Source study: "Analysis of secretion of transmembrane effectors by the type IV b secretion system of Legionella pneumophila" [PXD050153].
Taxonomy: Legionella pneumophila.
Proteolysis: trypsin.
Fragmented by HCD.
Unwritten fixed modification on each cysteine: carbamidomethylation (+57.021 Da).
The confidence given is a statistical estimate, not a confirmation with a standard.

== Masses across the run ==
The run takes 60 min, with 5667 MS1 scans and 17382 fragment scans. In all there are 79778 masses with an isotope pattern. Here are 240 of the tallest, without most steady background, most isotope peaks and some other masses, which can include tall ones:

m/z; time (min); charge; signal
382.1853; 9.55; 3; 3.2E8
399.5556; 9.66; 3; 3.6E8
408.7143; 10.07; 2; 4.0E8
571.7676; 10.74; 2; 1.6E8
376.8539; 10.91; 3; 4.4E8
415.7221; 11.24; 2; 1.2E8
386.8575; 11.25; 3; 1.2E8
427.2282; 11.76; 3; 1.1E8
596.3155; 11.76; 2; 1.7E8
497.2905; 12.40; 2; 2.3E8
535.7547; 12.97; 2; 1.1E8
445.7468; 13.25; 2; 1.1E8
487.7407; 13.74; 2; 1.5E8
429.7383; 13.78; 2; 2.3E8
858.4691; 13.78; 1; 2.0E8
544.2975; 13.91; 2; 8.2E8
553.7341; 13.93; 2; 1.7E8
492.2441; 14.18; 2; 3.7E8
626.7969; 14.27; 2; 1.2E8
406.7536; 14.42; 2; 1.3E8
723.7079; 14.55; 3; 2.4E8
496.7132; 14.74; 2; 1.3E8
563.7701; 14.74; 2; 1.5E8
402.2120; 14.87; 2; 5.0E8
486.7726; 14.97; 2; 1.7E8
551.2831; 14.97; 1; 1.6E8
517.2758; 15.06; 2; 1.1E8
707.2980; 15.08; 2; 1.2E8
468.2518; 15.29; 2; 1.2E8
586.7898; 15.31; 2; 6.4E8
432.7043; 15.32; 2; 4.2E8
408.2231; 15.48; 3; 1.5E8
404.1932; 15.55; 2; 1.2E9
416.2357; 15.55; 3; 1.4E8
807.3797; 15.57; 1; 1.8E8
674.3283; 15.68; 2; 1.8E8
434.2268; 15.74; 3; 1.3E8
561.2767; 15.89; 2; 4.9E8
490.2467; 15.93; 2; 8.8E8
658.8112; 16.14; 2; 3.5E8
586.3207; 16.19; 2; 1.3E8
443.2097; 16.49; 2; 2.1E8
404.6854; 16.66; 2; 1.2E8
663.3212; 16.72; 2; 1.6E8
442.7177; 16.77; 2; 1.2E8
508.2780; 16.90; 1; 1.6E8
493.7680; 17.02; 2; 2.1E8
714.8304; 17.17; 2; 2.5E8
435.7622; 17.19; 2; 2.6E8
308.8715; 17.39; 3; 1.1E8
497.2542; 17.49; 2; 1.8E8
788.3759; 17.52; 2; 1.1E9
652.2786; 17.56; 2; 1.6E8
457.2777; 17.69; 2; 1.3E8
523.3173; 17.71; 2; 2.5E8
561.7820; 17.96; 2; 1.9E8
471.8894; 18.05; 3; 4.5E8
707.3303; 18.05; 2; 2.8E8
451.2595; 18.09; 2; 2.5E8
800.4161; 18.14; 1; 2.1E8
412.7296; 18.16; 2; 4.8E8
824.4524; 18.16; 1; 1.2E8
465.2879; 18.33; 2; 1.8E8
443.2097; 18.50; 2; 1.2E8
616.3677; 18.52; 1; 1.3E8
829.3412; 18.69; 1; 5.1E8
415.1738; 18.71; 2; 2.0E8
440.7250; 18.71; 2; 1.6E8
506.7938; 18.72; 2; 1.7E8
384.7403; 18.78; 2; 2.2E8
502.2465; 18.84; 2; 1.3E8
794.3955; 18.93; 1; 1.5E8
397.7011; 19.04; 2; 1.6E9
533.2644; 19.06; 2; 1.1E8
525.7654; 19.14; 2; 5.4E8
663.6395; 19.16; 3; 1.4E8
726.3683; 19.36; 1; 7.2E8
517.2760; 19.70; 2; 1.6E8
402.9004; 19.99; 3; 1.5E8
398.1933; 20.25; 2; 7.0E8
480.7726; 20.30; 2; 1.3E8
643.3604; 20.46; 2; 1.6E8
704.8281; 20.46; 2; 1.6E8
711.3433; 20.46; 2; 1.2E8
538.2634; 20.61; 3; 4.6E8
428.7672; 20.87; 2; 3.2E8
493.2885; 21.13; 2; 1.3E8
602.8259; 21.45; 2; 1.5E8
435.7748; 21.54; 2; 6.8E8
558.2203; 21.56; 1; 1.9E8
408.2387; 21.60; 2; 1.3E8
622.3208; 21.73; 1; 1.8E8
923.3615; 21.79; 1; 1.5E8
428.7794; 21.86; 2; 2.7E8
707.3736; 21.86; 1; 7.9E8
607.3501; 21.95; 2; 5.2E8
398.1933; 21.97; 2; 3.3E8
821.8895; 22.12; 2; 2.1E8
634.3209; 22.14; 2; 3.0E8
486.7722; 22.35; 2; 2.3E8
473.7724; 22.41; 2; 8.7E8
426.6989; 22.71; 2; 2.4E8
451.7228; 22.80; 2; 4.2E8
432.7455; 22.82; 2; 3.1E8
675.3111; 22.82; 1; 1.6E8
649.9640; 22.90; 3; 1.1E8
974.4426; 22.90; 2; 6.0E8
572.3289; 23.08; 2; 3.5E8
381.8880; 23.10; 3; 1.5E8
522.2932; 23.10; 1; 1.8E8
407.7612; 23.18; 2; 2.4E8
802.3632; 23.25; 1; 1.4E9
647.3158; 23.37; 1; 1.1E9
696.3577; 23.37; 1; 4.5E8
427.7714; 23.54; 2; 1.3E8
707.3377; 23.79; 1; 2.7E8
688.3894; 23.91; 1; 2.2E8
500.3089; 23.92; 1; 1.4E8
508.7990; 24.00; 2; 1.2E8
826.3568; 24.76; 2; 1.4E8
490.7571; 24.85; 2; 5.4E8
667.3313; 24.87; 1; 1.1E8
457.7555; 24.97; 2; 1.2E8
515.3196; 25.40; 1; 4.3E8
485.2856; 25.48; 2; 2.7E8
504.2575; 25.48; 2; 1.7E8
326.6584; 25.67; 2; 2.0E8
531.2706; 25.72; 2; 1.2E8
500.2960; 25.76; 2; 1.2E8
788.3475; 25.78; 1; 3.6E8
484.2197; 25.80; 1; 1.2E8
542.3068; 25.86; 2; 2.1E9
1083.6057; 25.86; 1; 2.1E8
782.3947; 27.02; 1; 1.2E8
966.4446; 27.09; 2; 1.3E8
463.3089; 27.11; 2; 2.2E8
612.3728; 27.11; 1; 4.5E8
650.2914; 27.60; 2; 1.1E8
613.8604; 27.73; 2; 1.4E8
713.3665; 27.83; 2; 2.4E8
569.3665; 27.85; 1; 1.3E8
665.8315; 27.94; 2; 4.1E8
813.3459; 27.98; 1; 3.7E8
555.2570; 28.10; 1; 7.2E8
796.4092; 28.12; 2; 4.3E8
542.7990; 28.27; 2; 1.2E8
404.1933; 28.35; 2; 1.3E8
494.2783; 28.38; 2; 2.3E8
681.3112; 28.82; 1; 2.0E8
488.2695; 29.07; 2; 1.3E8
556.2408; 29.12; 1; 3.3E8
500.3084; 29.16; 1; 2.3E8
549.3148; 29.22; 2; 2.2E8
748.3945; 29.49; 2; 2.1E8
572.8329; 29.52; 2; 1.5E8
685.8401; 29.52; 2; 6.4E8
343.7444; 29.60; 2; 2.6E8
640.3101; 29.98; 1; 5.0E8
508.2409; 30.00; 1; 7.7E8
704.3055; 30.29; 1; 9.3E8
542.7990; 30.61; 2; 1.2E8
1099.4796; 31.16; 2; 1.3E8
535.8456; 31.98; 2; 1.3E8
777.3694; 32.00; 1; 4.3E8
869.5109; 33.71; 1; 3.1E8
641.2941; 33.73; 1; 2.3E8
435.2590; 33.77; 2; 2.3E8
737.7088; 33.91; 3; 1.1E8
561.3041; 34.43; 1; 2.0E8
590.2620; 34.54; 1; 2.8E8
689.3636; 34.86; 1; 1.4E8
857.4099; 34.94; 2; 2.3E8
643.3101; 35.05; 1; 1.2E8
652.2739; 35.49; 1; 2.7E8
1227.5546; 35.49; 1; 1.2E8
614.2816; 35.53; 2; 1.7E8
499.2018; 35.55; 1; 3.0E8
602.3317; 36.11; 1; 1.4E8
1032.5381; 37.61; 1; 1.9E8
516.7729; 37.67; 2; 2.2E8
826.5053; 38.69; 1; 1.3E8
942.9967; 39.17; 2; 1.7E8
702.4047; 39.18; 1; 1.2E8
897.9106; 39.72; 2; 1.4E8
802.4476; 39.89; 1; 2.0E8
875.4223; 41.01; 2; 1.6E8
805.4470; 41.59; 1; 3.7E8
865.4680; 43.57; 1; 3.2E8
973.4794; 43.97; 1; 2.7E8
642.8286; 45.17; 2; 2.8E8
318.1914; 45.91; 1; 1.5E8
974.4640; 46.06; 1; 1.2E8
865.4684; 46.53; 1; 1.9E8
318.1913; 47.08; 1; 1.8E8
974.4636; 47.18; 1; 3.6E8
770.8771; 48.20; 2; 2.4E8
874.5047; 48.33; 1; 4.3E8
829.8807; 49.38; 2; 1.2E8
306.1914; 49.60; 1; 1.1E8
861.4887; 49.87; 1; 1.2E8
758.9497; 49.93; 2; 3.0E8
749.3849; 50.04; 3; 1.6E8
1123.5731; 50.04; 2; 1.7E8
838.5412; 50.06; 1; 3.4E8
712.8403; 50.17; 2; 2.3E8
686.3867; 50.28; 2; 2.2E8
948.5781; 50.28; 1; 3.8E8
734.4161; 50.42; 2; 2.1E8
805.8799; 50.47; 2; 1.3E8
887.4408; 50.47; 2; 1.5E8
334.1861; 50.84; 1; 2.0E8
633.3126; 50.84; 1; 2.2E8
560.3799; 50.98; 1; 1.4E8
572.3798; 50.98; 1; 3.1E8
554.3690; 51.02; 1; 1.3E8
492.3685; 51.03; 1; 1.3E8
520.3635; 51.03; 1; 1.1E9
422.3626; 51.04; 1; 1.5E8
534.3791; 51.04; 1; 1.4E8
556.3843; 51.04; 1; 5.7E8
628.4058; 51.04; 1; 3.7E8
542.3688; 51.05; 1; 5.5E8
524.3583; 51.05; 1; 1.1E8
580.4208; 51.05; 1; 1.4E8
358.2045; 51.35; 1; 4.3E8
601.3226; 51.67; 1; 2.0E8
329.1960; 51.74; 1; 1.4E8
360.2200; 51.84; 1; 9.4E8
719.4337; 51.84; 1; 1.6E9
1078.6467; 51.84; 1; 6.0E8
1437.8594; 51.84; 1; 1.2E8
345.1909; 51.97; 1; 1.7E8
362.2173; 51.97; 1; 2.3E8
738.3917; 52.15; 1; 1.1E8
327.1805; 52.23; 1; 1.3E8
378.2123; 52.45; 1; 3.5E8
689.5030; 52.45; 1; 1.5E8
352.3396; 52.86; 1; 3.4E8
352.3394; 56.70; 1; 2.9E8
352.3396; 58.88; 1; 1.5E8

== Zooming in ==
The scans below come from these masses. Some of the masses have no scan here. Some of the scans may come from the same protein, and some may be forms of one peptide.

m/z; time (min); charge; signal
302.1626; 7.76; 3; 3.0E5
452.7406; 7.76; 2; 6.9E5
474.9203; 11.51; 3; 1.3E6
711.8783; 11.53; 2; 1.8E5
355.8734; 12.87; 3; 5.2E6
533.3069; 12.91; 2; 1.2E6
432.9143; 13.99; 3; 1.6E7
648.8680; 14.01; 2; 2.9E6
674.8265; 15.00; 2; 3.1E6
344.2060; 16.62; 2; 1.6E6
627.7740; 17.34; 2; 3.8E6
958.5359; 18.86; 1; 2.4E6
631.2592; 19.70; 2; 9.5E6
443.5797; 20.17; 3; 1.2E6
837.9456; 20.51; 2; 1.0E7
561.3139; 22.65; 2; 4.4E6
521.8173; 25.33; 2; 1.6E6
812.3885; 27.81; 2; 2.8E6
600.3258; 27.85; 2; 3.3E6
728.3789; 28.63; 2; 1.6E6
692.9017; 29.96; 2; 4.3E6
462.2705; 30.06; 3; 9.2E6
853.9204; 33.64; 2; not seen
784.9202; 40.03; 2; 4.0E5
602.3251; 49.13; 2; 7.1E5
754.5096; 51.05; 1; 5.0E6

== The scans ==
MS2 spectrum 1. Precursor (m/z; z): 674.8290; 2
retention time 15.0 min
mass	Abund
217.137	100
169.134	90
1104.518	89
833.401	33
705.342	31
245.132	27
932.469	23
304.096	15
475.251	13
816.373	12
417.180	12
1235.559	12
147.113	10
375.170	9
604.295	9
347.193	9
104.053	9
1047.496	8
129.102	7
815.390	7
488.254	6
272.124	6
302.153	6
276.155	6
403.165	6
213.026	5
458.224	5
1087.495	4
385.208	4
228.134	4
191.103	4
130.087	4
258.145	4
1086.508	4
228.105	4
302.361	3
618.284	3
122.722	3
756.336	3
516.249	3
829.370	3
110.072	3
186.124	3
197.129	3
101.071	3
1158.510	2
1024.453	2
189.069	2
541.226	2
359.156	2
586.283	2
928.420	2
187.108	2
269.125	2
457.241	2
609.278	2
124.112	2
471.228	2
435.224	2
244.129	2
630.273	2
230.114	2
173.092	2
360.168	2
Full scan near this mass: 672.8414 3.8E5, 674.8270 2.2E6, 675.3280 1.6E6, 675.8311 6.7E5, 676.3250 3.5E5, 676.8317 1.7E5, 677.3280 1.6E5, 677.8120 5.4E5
Best candidate: LMGDVQTEQAEK (prob. 90%)
What each peak is:
101.071 imm. Q
104.053 imm. M
129.102 y1-H2O+
130.087 y1-NH3+
147.113 y1+
189.069 internal-MG
217.137 a2+
228.134 internal-VQ
230.114 internal-QT
245.132 b2+
258.145 y2-H2O+
272.124 internal-GDV
276.155 y2+
302.153 b3+
304.096 internal-MGD
347.193 y3+
359.156 internal-QTE
403.165 internal-MGDV
417.180 b4+
457.241 y4-H2O+
458.224 y4-NH3+
475.251 y4+
488.254 a5+
516.249 b5+
586.283 y5-H2O+
604.295 y5+
609.278 y11-H2O++
618.284 y11++
705.342 y6+
815.390 y7-H2O+
816.373 y7-NH3+
833.401 y7+
932.469 y8+
1047.496 y9+
1086.508 y10-H2O+
1087.495 y10-NH3+
1104.518 y10+
1235.559 y11+

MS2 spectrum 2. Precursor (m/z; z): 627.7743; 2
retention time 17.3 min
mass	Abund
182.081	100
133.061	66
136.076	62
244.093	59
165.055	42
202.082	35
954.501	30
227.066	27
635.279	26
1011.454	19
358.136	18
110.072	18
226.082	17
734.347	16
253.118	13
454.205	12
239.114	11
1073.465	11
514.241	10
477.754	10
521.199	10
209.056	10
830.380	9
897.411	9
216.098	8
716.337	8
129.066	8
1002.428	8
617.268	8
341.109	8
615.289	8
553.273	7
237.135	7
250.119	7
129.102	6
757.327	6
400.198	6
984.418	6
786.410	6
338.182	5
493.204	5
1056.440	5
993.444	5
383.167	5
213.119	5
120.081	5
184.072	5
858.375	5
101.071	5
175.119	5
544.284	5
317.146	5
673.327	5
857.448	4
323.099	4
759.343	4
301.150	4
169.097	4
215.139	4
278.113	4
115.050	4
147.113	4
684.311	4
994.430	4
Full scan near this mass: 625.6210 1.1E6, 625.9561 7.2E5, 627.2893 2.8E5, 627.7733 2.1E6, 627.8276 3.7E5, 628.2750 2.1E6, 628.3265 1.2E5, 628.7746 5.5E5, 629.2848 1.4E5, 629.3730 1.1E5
Best candidate: unassigned

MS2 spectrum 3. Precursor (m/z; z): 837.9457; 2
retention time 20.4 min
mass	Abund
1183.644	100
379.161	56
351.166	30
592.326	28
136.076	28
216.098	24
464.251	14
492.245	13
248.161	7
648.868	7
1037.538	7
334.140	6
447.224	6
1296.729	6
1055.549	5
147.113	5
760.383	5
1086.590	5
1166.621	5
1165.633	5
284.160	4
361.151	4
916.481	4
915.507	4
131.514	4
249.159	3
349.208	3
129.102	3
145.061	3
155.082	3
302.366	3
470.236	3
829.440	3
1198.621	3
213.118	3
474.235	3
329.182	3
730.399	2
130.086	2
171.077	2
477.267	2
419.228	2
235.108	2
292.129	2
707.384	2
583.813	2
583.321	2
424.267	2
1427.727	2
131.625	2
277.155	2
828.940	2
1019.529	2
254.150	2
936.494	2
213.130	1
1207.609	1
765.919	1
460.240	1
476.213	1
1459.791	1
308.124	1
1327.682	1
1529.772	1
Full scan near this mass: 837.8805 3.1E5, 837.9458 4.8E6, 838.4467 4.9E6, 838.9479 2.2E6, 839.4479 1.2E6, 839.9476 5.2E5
Best candidate: SGAYIPGIRPGEQTTK (prob. 99%)
What each peak is:
129.102 y1-H2O+
130.086 y1-NH3+
136.076 imm. Y
145.061 b2+
147.113 y1+
155.082 internal-PG
216.098 b3+
235.108 internal-AY
248.161 y2+
249.159 internal-YI-CO
277.155 internal-YI
292.129 internal-GAY
349.208 y3+
351.166 a4+
361.151 b4-H2O+
379.161 b4+
424.267 internal-PGIR
460.240 y4-NH3+
464.251 a5+
474.235 b5-H2O+
477.267 y4+
492.245 b5+
583.321 y11-H2O++
583.813 y11-NH3++
592.326 y11++
648.868 y12++
730.399 y13++
760.383 y7+
765.919 y14++
828.940 prec-H2O++
829.440 prec-H2O++ isotope
915.507 b9+
916.481 y8+
1086.590 y10+
1165.633 y11-H2O+
1166.621 y11-NH3+
1183.644 y11+
1198.621 b12+
1296.729 y12+
1427.727 b14+
1459.791 y13+

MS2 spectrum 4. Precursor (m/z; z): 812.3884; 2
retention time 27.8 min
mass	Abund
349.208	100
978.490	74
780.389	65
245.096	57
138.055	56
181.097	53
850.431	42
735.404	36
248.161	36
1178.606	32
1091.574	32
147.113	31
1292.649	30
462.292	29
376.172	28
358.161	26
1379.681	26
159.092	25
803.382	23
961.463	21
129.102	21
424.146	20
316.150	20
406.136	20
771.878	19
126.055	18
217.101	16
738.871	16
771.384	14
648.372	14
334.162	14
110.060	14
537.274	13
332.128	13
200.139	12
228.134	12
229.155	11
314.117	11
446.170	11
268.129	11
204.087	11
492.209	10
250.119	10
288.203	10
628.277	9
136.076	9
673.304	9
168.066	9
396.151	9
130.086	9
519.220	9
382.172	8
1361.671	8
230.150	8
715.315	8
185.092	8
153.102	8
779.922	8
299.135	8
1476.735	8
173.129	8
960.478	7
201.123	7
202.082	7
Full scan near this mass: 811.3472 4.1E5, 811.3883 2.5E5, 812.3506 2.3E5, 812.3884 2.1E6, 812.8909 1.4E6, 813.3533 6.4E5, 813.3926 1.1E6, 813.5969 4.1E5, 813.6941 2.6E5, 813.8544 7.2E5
Best candidate: M[Oxidation]PSNSIQDSWITTK (prob. 99%)
What each peak is:
129.102 y1-H2O+
130.086 y1-NH3+
147.113 y1+
159.092 imm. W
173.129 internal-SI-CO
181.097 b2-CH4SO+
185.092 internal-PS
201.123 internal-SI
202.082 internal-SN
217.101 a2+
230.150 y2-H2O+
245.096 b2+
248.161 y2+
268.129 b3-CH4SO+
299.135 internal-PSN
314.117 b3-H2O+
332.128 b3+
349.208 y3+
382.172 b4-CH4SO+
446.170 b4+
462.292 y4+
628.277 b6-H2O+
648.372 y5+
735.404 y6+
738.871 y13++
780.389 prec-CH4SO++
803.382 prec-H2O++
850.431 y7+
960.478 y8-H2O+
961.463 y8-NH3+
978.490 y8+
1091.574 y9+
1178.606 y10+
1292.649 y11+
1361.671 y12-H2O+
1379.681 y12+
1476.735 y13+

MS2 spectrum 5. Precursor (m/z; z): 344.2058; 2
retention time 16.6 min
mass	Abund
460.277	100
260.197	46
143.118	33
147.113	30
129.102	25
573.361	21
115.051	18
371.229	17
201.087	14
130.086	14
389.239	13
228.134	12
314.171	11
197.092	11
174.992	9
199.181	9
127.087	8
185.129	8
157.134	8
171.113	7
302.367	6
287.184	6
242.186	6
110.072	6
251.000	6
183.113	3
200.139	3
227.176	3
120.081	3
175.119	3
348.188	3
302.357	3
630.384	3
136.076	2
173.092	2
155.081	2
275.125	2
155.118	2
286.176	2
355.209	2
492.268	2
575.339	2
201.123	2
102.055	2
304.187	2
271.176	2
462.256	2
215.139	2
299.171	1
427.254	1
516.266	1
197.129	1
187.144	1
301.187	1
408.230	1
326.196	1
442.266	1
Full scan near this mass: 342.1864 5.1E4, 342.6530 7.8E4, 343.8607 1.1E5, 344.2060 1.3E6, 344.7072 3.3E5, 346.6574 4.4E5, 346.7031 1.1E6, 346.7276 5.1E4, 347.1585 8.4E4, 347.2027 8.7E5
Best candidate: GGLAELK (prob. 99%)
What each peak is:
102.055 imm. E
115.051 b2+
129.102 y1-H2O+
130.086 y1-NH3+
143.118 internal-GL-CO
147.113 y1+
157.134 internal-LA-CO
171.113 internal-GL
173.092 internal-AE-CO
185.129 internal-LA
200.139 a3+
201.087 internal-AE
228.134 b3+
242.186 y2-H2O+
260.197 y2+
271.176 a4+
287.184 y5++
299.171 b4+
314.171 internal-LAE
371.229 y3-H2O+
389.239 y3+
427.254 internal-LAEL
442.266 y4-H2O+
460.277 y4+
573.361 y5+
630.384 y6+

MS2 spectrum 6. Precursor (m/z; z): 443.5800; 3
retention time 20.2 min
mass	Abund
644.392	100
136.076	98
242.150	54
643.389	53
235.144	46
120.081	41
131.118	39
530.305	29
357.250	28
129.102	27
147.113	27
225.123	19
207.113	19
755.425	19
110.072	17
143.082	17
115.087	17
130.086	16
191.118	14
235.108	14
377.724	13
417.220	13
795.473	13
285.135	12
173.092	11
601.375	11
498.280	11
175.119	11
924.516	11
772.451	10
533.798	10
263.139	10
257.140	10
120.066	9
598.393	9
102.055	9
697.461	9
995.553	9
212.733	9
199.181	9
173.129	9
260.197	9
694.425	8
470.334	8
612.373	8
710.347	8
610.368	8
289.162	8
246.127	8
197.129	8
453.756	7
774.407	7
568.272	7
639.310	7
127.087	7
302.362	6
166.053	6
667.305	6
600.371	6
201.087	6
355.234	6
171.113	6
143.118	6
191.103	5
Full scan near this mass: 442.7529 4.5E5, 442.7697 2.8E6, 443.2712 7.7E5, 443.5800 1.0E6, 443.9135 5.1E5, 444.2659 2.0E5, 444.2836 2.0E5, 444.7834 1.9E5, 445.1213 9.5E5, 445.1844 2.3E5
Best candidate: VYAAQ[Deamidated]TSHLPLK (prob. 99%)
What each peak is:
110.072 imm. H
129.102 y1-H2O+
130.086 y1-NH3+
136.076 imm. Y
147.113 y1+
235.144 a2+
260.197 y2+
263.139 b2+
357.250 y3+
453.756 y8-H2O++
470.334 y4+
498.280 y9++
533.798 y10++
694.425 y6+
795.473 y7+
924.516 y8+
995.553 y9+

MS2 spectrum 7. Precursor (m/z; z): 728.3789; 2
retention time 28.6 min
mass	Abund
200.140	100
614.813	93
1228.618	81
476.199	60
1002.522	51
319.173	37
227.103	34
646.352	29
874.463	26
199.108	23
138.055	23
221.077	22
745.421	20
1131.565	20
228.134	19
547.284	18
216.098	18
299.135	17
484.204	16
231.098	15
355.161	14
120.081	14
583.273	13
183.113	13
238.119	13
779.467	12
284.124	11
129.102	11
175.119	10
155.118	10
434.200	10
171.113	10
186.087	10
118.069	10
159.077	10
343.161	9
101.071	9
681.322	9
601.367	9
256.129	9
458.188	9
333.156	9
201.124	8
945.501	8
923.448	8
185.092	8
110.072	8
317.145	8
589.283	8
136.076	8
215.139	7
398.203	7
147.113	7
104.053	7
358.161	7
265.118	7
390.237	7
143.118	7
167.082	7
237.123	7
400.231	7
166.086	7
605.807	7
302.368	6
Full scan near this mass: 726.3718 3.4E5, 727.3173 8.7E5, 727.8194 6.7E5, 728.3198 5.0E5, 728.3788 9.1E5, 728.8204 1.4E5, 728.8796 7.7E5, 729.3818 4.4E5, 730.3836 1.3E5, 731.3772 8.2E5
Best candidate: NIPEGAEVVIDGSR (prob. 99%)
What each peak is:
175.119 y1+
199.108 internal-PE-CO
200.140 a2+
227.103 internal-PE
228.134 b2+
284.124 internal-PEG
319.173 y3+
355.161 internal-PEGA
434.200 y4+
484.204 internal-PEGAE
547.284 y5+
583.273 internal-PEGAEV
605.807 y12-H2O++
614.813 y12++
646.352 y6+
745.421 y7+
874.463 y8+
945.501 y9+
1002.522 y10+
1131.565 y11+
1228.618 y12+

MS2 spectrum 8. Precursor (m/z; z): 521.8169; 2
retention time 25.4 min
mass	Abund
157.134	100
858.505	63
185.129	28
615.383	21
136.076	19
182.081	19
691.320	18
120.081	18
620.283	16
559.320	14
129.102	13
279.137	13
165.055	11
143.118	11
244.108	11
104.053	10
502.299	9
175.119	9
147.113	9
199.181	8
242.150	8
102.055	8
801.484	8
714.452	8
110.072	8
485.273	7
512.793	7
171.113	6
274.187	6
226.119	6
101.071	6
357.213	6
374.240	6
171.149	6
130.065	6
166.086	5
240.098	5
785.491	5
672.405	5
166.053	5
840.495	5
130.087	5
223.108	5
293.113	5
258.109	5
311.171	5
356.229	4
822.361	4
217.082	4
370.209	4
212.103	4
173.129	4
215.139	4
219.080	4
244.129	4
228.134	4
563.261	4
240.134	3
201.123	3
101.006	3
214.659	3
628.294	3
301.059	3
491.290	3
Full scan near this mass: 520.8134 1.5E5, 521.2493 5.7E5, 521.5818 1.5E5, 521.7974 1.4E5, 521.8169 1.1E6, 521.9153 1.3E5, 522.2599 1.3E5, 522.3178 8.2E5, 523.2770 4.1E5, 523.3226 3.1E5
Best candidate: AIGSVLQQVK (prob. 99%)
What each peak is:
101.071 imm. Q
129.102 y1-H2O+
130.087 y1-NH3+
143.118 internal-IG-CO
147.113 y1+
157.134 a2+
171.113 internal-IG
185.129 b2+
226.119 internal-GSV-H2O
228.134 internal-QV
242.150 b3+
244.129 internal-GSV
311.171 b4-H2O+
356.229 y3-H2O+
357.213 y3-NH3+
370.209 internal-LQQ
374.240 y3+
485.273 y4-NH3+
502.299 y4+
615.383 y5+
714.452 y6+
801.484 y7+
840.495 y8-H2O+
858.505 y8+

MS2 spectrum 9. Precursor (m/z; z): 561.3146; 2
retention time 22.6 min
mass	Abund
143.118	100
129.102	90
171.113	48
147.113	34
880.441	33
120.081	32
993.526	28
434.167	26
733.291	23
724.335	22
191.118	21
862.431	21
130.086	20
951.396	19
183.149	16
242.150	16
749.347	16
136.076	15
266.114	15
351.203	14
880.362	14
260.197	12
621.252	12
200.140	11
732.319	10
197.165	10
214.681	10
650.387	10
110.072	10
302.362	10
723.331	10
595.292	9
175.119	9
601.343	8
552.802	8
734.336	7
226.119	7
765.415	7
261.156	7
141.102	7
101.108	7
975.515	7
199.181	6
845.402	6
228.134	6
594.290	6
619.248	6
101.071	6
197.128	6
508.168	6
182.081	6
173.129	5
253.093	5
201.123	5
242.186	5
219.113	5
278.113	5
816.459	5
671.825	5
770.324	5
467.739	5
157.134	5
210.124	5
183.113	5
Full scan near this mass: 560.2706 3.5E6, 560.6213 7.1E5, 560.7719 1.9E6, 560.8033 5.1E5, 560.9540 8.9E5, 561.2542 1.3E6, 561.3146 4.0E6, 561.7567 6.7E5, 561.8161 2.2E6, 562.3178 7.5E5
Best candidate: KLDDYNLIK (prob. 99%)
What each peak is:
101.108 a1+
129.102 y1-H2O+
130.086 y1-NH3+
136.076 imm. Y
147.113 y1+
242.186 b2+
260.197 y2+
508.168 internal-DDYN
552.802 prec-NH3++
650.387 y5+
732.319 b6-NH3+
749.347 b6+
765.415 y6+
845.402 b7-NH3+
862.431 b7+
880.441 y7+
975.515 b8+
993.526 y8+

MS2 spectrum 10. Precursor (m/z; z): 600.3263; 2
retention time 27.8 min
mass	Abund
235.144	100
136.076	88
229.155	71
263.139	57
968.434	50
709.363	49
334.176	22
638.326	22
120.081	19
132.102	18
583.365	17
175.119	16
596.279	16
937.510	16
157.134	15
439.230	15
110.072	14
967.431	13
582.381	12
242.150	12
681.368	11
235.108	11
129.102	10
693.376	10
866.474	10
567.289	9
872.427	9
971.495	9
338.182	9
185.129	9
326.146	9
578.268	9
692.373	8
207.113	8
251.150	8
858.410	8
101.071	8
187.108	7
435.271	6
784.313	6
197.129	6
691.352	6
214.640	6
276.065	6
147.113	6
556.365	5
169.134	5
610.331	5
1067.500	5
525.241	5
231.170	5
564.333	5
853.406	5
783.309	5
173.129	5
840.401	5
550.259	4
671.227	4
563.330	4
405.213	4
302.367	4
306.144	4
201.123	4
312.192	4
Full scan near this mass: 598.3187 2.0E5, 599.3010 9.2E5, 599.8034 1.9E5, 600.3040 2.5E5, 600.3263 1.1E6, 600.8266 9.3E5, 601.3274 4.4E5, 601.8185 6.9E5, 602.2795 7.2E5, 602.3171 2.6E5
Best candidate: VYAAQTSHLPL (prob. 99%)
What each peak is:
101.071 imm. Q
110.072 imm. H
132.102 y1+
136.076 imm. Y
207.113 internal-YA-CO
229.155 y2+
235.108 internal-YA
235.144 a2+
251.150 internal-HL
263.139 b2+
306.144 internal-YAA
326.146 internal-TSH
334.176 b3+
338.182 internal-SHL
405.213 b4+
439.230 internal-TSHL
840.401 b8-H2O+
858.410 b8+
866.474 y8+
937.510 y9+
971.495 b9+

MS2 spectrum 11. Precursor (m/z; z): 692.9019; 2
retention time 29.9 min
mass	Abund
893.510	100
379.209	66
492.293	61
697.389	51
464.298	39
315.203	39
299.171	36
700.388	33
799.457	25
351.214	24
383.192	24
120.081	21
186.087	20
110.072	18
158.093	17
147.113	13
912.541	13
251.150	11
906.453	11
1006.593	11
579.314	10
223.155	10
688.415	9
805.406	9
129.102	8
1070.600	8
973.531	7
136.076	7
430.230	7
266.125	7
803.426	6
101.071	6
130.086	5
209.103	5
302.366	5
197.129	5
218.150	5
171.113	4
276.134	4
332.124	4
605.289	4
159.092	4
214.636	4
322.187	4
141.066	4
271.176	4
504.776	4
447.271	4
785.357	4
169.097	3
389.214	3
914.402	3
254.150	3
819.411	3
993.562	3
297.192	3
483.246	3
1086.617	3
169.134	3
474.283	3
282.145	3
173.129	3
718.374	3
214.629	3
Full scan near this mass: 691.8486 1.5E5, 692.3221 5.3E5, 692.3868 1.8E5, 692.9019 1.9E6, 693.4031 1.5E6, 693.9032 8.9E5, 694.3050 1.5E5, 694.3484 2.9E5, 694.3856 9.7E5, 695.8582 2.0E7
Best candidate: LGAHIPVPGLDPAK (prob. 99%)
What each peak is:
110.072 imm. H
129.102 y1-H2O+
130.086 y1-NH3+
147.113 y1+
169.097 internal-PA
169.134 internal-PV-CO
171.113 b2+
197.129 internal-PV
209.103 internal-AH
218.150 y2+
223.155 internal-HI-CO
251.150 internal-HI
254.150 internal-VPG
266.125 internal-GAH
297.192 y3-H2O+
315.203 y3+
322.187 internal-AHI
351.214 a4+
379.209 b4+
383.192 internal-PGLD
430.230 y4+
447.271 internal-HIPV
464.298 a5+
474.283 b5-H2O+
492.293 b5+
579.314 internal-PVPGLD
688.415 b7+
697.389 y7+
893.510 y9+
1006.593 y10+
1070.600 b11+

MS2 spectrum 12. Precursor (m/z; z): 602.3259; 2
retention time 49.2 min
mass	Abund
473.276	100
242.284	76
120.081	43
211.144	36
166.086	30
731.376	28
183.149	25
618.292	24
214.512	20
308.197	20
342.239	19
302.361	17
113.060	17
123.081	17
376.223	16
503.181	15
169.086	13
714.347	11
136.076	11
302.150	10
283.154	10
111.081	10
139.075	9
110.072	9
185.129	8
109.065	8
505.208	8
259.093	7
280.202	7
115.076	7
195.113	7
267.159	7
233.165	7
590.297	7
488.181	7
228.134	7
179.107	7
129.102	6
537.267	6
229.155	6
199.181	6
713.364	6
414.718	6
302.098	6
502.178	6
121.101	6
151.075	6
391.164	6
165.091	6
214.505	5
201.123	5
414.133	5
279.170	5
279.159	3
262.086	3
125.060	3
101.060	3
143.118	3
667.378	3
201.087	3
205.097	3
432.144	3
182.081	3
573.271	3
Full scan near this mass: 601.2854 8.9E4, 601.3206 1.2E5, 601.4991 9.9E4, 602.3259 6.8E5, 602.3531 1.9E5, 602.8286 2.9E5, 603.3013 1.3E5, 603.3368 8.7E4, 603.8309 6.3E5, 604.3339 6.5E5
Best candidate: INM[Oxidation]SGVIPPIF (prob. 99%)
What each peak is:
120.081 imm. F
166.086 y1+
228.134 b2+
279.170 y2+
308.197 internal-IPP
376.223 y3+
391.164 internal-M[Oxidation]SGV
473.276 y4+
590.297 a6+
618.292 b6+
667.378 b7-CH4SO+
713.364 b7-H2O+
714.347 b7-NH3+
731.376 b7+

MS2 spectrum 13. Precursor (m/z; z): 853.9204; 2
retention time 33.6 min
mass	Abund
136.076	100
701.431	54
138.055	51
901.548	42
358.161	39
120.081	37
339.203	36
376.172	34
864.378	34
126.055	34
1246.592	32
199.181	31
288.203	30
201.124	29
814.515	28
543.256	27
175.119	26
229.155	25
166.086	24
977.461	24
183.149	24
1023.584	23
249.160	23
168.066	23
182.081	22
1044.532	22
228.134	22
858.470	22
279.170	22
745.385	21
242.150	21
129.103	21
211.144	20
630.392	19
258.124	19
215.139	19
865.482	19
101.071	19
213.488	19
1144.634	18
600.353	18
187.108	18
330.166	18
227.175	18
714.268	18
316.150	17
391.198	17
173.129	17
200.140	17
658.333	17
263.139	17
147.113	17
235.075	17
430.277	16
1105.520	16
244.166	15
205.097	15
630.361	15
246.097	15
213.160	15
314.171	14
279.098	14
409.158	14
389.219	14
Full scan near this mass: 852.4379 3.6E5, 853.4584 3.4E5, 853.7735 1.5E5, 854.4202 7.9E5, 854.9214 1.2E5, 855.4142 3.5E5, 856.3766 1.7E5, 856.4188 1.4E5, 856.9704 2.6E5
Best candidate: LLSM[Oxidation]SDGELDINDIR (prob. 90%)
What each peak is:
175.119 y1+
199.181 a2+
227.175 b2+
288.203 y2+
630.361 y5+
745.385 y6+
858.470 y7+
1044.532 y9+
1246.592 y11+

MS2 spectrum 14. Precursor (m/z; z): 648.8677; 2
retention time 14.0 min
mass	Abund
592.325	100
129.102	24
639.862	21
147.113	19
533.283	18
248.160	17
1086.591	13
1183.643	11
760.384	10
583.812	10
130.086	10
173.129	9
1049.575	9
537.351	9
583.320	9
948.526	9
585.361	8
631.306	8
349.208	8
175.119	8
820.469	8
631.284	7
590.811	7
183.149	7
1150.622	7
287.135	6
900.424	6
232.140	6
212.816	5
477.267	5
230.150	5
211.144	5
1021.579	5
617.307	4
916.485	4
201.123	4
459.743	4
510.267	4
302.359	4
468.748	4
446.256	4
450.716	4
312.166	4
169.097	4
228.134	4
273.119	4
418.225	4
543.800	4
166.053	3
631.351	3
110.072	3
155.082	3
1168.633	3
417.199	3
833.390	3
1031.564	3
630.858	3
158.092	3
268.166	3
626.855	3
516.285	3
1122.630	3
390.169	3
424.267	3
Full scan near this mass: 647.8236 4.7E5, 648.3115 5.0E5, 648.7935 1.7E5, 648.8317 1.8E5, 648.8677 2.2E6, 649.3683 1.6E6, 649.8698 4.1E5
Relative to scan 3, the neutral mass is about 378.16 Da lighter. Shared peaks include that scan's y2+, y3+, y4+, y7+, y8+, y10+, y11+ and y11++. Shifted by that mass: scan 3's b9+ to 537.351 (b5+ here), b12+ to 820.469 (b8+ here), b14+ to 1049.575 (b10+ here).
Best candidate: IPGIRPGEQTTK (prob. 99%)
What each peak is:
129.102 y1-H2O+
130.086 y1-NH3+
147.113 y1+
155.082 internal-PG
183.149 a2+
211.144 b2+
230.150 y2-H2O+
248.160 y2+
268.166 b3+
349.208 y3+
424.267 internal-PGIR
477.267 y4+
516.285 b10-H2O++
537.351 b5+
543.800 y10++
583.320 y11-H2O++
583.812 y11-NH3++
592.325 y11++
639.862 prec-H2O++
760.384 y7+
820.469 b8+
916.485 y8+
948.526 b9+
1021.579 a10+
1031.564 b10-H2O+
1049.575 b10+
1086.591 y10+
1122.630 a11+
1150.622 b11+
1183.643 y11+

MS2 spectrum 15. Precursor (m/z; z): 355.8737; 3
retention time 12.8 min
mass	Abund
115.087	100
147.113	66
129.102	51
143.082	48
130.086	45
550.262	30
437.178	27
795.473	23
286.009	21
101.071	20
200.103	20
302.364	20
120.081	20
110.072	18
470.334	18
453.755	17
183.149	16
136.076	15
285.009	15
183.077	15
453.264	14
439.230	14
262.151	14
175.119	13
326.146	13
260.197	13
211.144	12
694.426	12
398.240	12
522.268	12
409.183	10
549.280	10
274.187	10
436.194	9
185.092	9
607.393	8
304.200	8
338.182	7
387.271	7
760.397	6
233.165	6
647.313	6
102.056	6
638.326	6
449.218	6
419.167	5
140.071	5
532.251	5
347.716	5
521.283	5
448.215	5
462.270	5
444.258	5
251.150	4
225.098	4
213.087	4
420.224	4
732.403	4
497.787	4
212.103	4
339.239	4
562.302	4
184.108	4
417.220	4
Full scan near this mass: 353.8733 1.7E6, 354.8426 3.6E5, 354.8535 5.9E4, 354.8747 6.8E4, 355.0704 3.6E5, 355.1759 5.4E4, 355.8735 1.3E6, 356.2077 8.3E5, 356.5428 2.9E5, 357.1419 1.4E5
Compared with scan 6, the neutral mass is about 263.12 Da lighter. Recurring here: that scan's y1+, y2+, y4+, y6+ and y7+.
Best candidate: AAQTSHLPLK (prob. 99%)
What each peak is:
101.071 imm. Q
110.072 imm. H
115.087 a2+
129.102 y1-H2O+
130.086 y1-NH3+
143.082 b2+
147.113 y1+
183.149 internal-LP-CO
200.103 internal-AQ
211.144 internal-LP
225.098 internal-SH
251.150 internal-HL
260.197 y2+
304.200 y5++
326.146 internal-TSH
338.182 internal-SHL
339.239 y3-H2O+
347.716 y6++
398.240 y7++
439.230 internal-TSHL
453.264 y8-H2O++
453.755 y8-NH3++
462.270 y8++
470.334 y4+
497.787 y9++
607.393 y5+
694.426 y6+
795.473 y7+

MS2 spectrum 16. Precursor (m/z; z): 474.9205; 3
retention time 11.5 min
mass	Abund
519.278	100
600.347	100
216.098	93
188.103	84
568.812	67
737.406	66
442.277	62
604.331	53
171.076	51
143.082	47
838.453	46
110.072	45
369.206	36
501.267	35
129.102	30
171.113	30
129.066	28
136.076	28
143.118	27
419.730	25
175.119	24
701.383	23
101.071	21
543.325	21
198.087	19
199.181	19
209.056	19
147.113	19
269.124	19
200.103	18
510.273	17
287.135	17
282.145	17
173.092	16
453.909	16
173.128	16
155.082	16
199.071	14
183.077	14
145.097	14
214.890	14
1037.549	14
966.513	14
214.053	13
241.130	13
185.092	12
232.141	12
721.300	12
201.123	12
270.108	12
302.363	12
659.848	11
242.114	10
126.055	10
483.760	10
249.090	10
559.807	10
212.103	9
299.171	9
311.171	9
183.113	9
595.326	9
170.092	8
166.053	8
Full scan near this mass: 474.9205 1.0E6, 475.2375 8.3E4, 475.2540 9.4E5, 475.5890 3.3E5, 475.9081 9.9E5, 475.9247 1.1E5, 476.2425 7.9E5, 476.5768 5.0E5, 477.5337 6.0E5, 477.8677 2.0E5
Best candidate: NTAVAQTHGTPIGR (prob. 99%)
What each peak is:
101.071 imm. Q
110.072 imm. H
143.118 internal-AV-CO
145.097 internal-TA-CO
155.082 internal-TA-H2O
171.113 internal-AV
173.092 internal-TA
175.119 y1+
188.103 a2+
198.087 b2-H2O+
199.071 b2-NH3+
200.103 internal-AQ
216.098 b2+
232.141 y2+
269.124 b3-H2O+
270.108 b3-NH3+
287.135 b3+
299.171 internal-VAQ
369.206 y7++
419.730 y8++
442.277 y4+
483.760 y9++
510.273 y10-H2O++
519.278 y10++
543.325 y5+
559.807 y11-H2O++
568.812 y11++
595.326 y12-H2O++
600.347 y6+
604.331 y12++
737.406 y7+
838.453 y8+
966.513 y9+
1037.549 y10+

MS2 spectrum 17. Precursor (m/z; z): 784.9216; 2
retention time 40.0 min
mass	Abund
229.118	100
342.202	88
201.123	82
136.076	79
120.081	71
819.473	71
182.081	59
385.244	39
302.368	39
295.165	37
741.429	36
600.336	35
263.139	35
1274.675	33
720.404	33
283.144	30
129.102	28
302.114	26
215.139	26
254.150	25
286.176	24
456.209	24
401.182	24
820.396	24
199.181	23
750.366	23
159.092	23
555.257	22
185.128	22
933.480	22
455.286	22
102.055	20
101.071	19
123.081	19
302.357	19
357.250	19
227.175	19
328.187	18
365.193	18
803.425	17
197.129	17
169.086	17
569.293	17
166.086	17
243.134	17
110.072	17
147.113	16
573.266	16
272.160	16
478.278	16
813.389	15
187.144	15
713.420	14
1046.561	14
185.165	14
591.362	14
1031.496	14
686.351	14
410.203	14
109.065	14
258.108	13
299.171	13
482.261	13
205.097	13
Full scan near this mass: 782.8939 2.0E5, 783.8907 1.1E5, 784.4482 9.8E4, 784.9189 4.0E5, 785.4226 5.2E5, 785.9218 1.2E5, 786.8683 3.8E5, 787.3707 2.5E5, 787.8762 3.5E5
Best candidate: DILIAGHVPTQELY (prob. 99%)
What each peak is:
101.071 imm. Q
102.055 imm. E
110.072 imm. H
136.076 imm. Y
182.081 y1+
201.123 a2+
229.118 b2+
295.165 y2+
342.202 b3+
365.193 internal-AGHV
455.286 b4+
456.209 internal-PTQE
569.293 internal-PTQEL
720.404 b7+
750.366 y6+
819.473 b8+
1274.675 b12+

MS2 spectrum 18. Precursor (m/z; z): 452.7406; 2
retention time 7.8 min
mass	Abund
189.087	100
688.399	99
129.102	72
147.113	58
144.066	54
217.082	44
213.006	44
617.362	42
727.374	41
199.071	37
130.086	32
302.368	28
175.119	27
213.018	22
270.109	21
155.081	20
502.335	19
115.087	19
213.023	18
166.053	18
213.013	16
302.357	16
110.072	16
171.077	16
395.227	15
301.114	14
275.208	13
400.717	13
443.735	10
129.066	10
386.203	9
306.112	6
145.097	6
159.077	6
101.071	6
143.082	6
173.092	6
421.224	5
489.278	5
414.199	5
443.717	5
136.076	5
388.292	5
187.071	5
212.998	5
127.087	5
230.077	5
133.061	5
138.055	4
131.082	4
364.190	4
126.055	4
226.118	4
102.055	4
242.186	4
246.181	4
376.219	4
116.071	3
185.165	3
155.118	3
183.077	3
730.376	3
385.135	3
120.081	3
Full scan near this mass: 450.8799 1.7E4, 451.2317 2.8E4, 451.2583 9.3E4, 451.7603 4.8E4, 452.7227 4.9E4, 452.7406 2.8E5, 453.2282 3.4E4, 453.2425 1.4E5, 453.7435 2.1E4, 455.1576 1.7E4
Best candidate: DTADNLKK (prob. 99%)
What each peak is:
129.102 y1-H2O+
130.086 y1-NH3+
145.097 internal-TA-CO
147.113 y1+
155.081 internal-TA-H2O
159.077 internal-AD-CO
173.092 internal-TA
187.071 internal-AD
189.087 a2+
199.071 b2-H2O+
217.082 b2+
230.077 internal-DN
242.186 internal-LK
270.109 b3-H2O+
275.208 y2+
301.114 internal-ADN
385.135 b4-H2O+
388.292 y3+
395.227 y7++
414.199 internal-ADNL
443.735 prec-H2O++
502.335 y4+
617.362 y5+
688.399 y6+

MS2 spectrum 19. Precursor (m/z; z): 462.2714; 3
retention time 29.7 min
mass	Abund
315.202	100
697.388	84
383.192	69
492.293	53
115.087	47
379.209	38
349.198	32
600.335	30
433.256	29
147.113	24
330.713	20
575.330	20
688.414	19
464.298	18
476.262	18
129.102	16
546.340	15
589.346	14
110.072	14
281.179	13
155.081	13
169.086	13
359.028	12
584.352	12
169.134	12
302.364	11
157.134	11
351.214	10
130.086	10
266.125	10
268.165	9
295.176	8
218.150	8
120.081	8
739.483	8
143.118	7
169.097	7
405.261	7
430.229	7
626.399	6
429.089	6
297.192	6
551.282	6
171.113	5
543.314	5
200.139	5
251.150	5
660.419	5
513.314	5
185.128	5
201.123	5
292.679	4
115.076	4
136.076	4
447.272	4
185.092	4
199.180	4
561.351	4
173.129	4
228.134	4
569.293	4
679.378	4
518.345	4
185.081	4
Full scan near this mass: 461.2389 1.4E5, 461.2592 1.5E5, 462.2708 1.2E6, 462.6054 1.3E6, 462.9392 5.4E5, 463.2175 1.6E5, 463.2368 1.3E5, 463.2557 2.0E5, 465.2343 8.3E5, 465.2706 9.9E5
The same neutral mass as scan 11, in a different charge state and at about the same time. Recurring here: scan 11's b4+, b5+, b7+, y1+, y2+, y3+, y4+ and y7+.
Best candidate: LGAHIPVPGLDPAK (prob. 99%)
What each peak is:
110.072 imm. H
129.102 y1-H2O+
130.086 y1-NH3+
143.118 a2+
147.113 y1+
155.081 internal-PG
169.097 internal-PA
171.113 b2+
200.139 y2-H2O+
201.123 y2-NH3+
218.150 y2+
251.150 internal-HI
266.125 internal-GAH
268.165 internal-PGL
295.176 b6++
297.192 y3-H2O+
315.202 y3+
349.198 y7++
351.214 a4+
379.209 b4+
383.192 internal-PGLD
430.229 y4+
447.272 internal-HIPV
464.298 a5+
492.293 b5+
543.314 y5+
551.282 internal-PGLDPA
561.351 a6+
575.330 b12-H2O++
589.346 b6+
600.335 y6+
660.419 a7+
679.378 y7-H2O+
688.414 b7+
697.388 y7+

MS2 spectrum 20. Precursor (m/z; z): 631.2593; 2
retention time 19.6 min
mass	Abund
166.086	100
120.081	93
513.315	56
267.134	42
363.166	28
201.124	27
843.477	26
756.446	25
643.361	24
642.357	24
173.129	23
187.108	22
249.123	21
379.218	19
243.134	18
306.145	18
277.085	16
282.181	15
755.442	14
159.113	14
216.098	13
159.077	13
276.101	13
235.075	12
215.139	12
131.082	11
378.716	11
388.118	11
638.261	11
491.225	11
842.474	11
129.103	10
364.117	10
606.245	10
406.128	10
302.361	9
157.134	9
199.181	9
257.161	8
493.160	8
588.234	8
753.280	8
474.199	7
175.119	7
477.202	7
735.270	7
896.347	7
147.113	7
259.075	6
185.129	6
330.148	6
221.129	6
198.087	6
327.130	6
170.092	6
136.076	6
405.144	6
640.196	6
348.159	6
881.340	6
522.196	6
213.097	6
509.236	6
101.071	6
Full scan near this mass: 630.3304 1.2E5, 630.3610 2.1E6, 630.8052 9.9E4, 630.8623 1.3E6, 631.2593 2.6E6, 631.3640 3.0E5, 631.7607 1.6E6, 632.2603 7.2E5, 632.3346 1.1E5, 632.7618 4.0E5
Best candidate: no peptide assigned

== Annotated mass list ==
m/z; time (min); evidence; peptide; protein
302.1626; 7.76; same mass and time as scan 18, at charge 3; DTADNLKK; secY
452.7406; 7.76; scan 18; DTADNLKK; secY
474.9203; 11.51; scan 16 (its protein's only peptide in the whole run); NTAVAQTHGTPIGR; F0F1 ATP synthase subunit beta (A0AAN5PFF3) (rests on one peptide)
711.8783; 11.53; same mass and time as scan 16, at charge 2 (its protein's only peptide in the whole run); NTAVAQTHGTPIGR; F0F1 ATP synthase subunit beta (A0AAN5PFF3) (rests on one peptide)
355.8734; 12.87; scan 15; AAQTSHLPLK; secY
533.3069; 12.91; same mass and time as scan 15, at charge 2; AAQTSHLPLK; secY
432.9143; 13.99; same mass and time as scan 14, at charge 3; IPGIRPGEQTTK; secY
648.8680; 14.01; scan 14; IPGIRPGEQTTK; secY
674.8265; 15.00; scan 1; LMGDVQTEQAEK; BON domain-containing protein (A0AAQ2I4W9)
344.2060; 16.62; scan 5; GGLAELK; secY
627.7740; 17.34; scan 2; unknown; -
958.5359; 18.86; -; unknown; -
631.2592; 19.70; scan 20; unknown; -
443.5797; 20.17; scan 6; VYAAQ[Deamidated]TSHLPLK; secY
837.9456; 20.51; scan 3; SGAYIPGIRPGEQTTK; secY
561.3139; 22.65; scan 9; KLDDYNLIK; BON domain-containing protein (A0AAQ2I4W9)
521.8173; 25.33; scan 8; AIGSVLQQVK; secY
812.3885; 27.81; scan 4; M[Oxidation]PSNSIQDSWITTK; BON domain-containing protein (A0AAQ2I4W9)
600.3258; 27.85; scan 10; VYAAQTSHLPL; secY
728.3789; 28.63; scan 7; NIPEGAEVVIDGSR; SulP family inorganic anion transporter (A0AAN5PIU5)
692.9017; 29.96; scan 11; LGAHIPVPGLDPAK; secY
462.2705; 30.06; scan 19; LGAHIPVPGLDPAK; secY
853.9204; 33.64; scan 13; LLSM[Oxidation]SDGELDINDIR; SulP family inorganic anion transporter (A0AAN5PIU5)
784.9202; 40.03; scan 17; DILIAGHVPTQELY; BON domain-containing protein (A0AAQ2I4W9)
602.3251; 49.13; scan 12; INM[Oxidation]SGVIPPIF; secY
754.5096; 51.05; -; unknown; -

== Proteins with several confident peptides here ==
- Scans 1, 4, 9 and 17: 4 peptides of BON domain-containing protein (O6C86_11115, A0AAQ2I4W9). These scans cover residues 41-49, 76-89, 114-127 and 154-165 of its 195 residues.
- Scans 3, 5, 6, 8, 10, 11, 12, 14, 15, 18 and 19: 10 peptides of Protein translocase subunit SecY (secY, A0A2S6FBB3). These scans cover residues 15-21, 36-49, 199-208, 254-276 and 338-361 of its 444 residues.
- Scans 7 and 13: 2 peptides of SulP family inorganic anion transporter (JBJ86_10475, A0AAN5PIU5). These scans cover residues 157-171 and 473-486 of its 517 residues.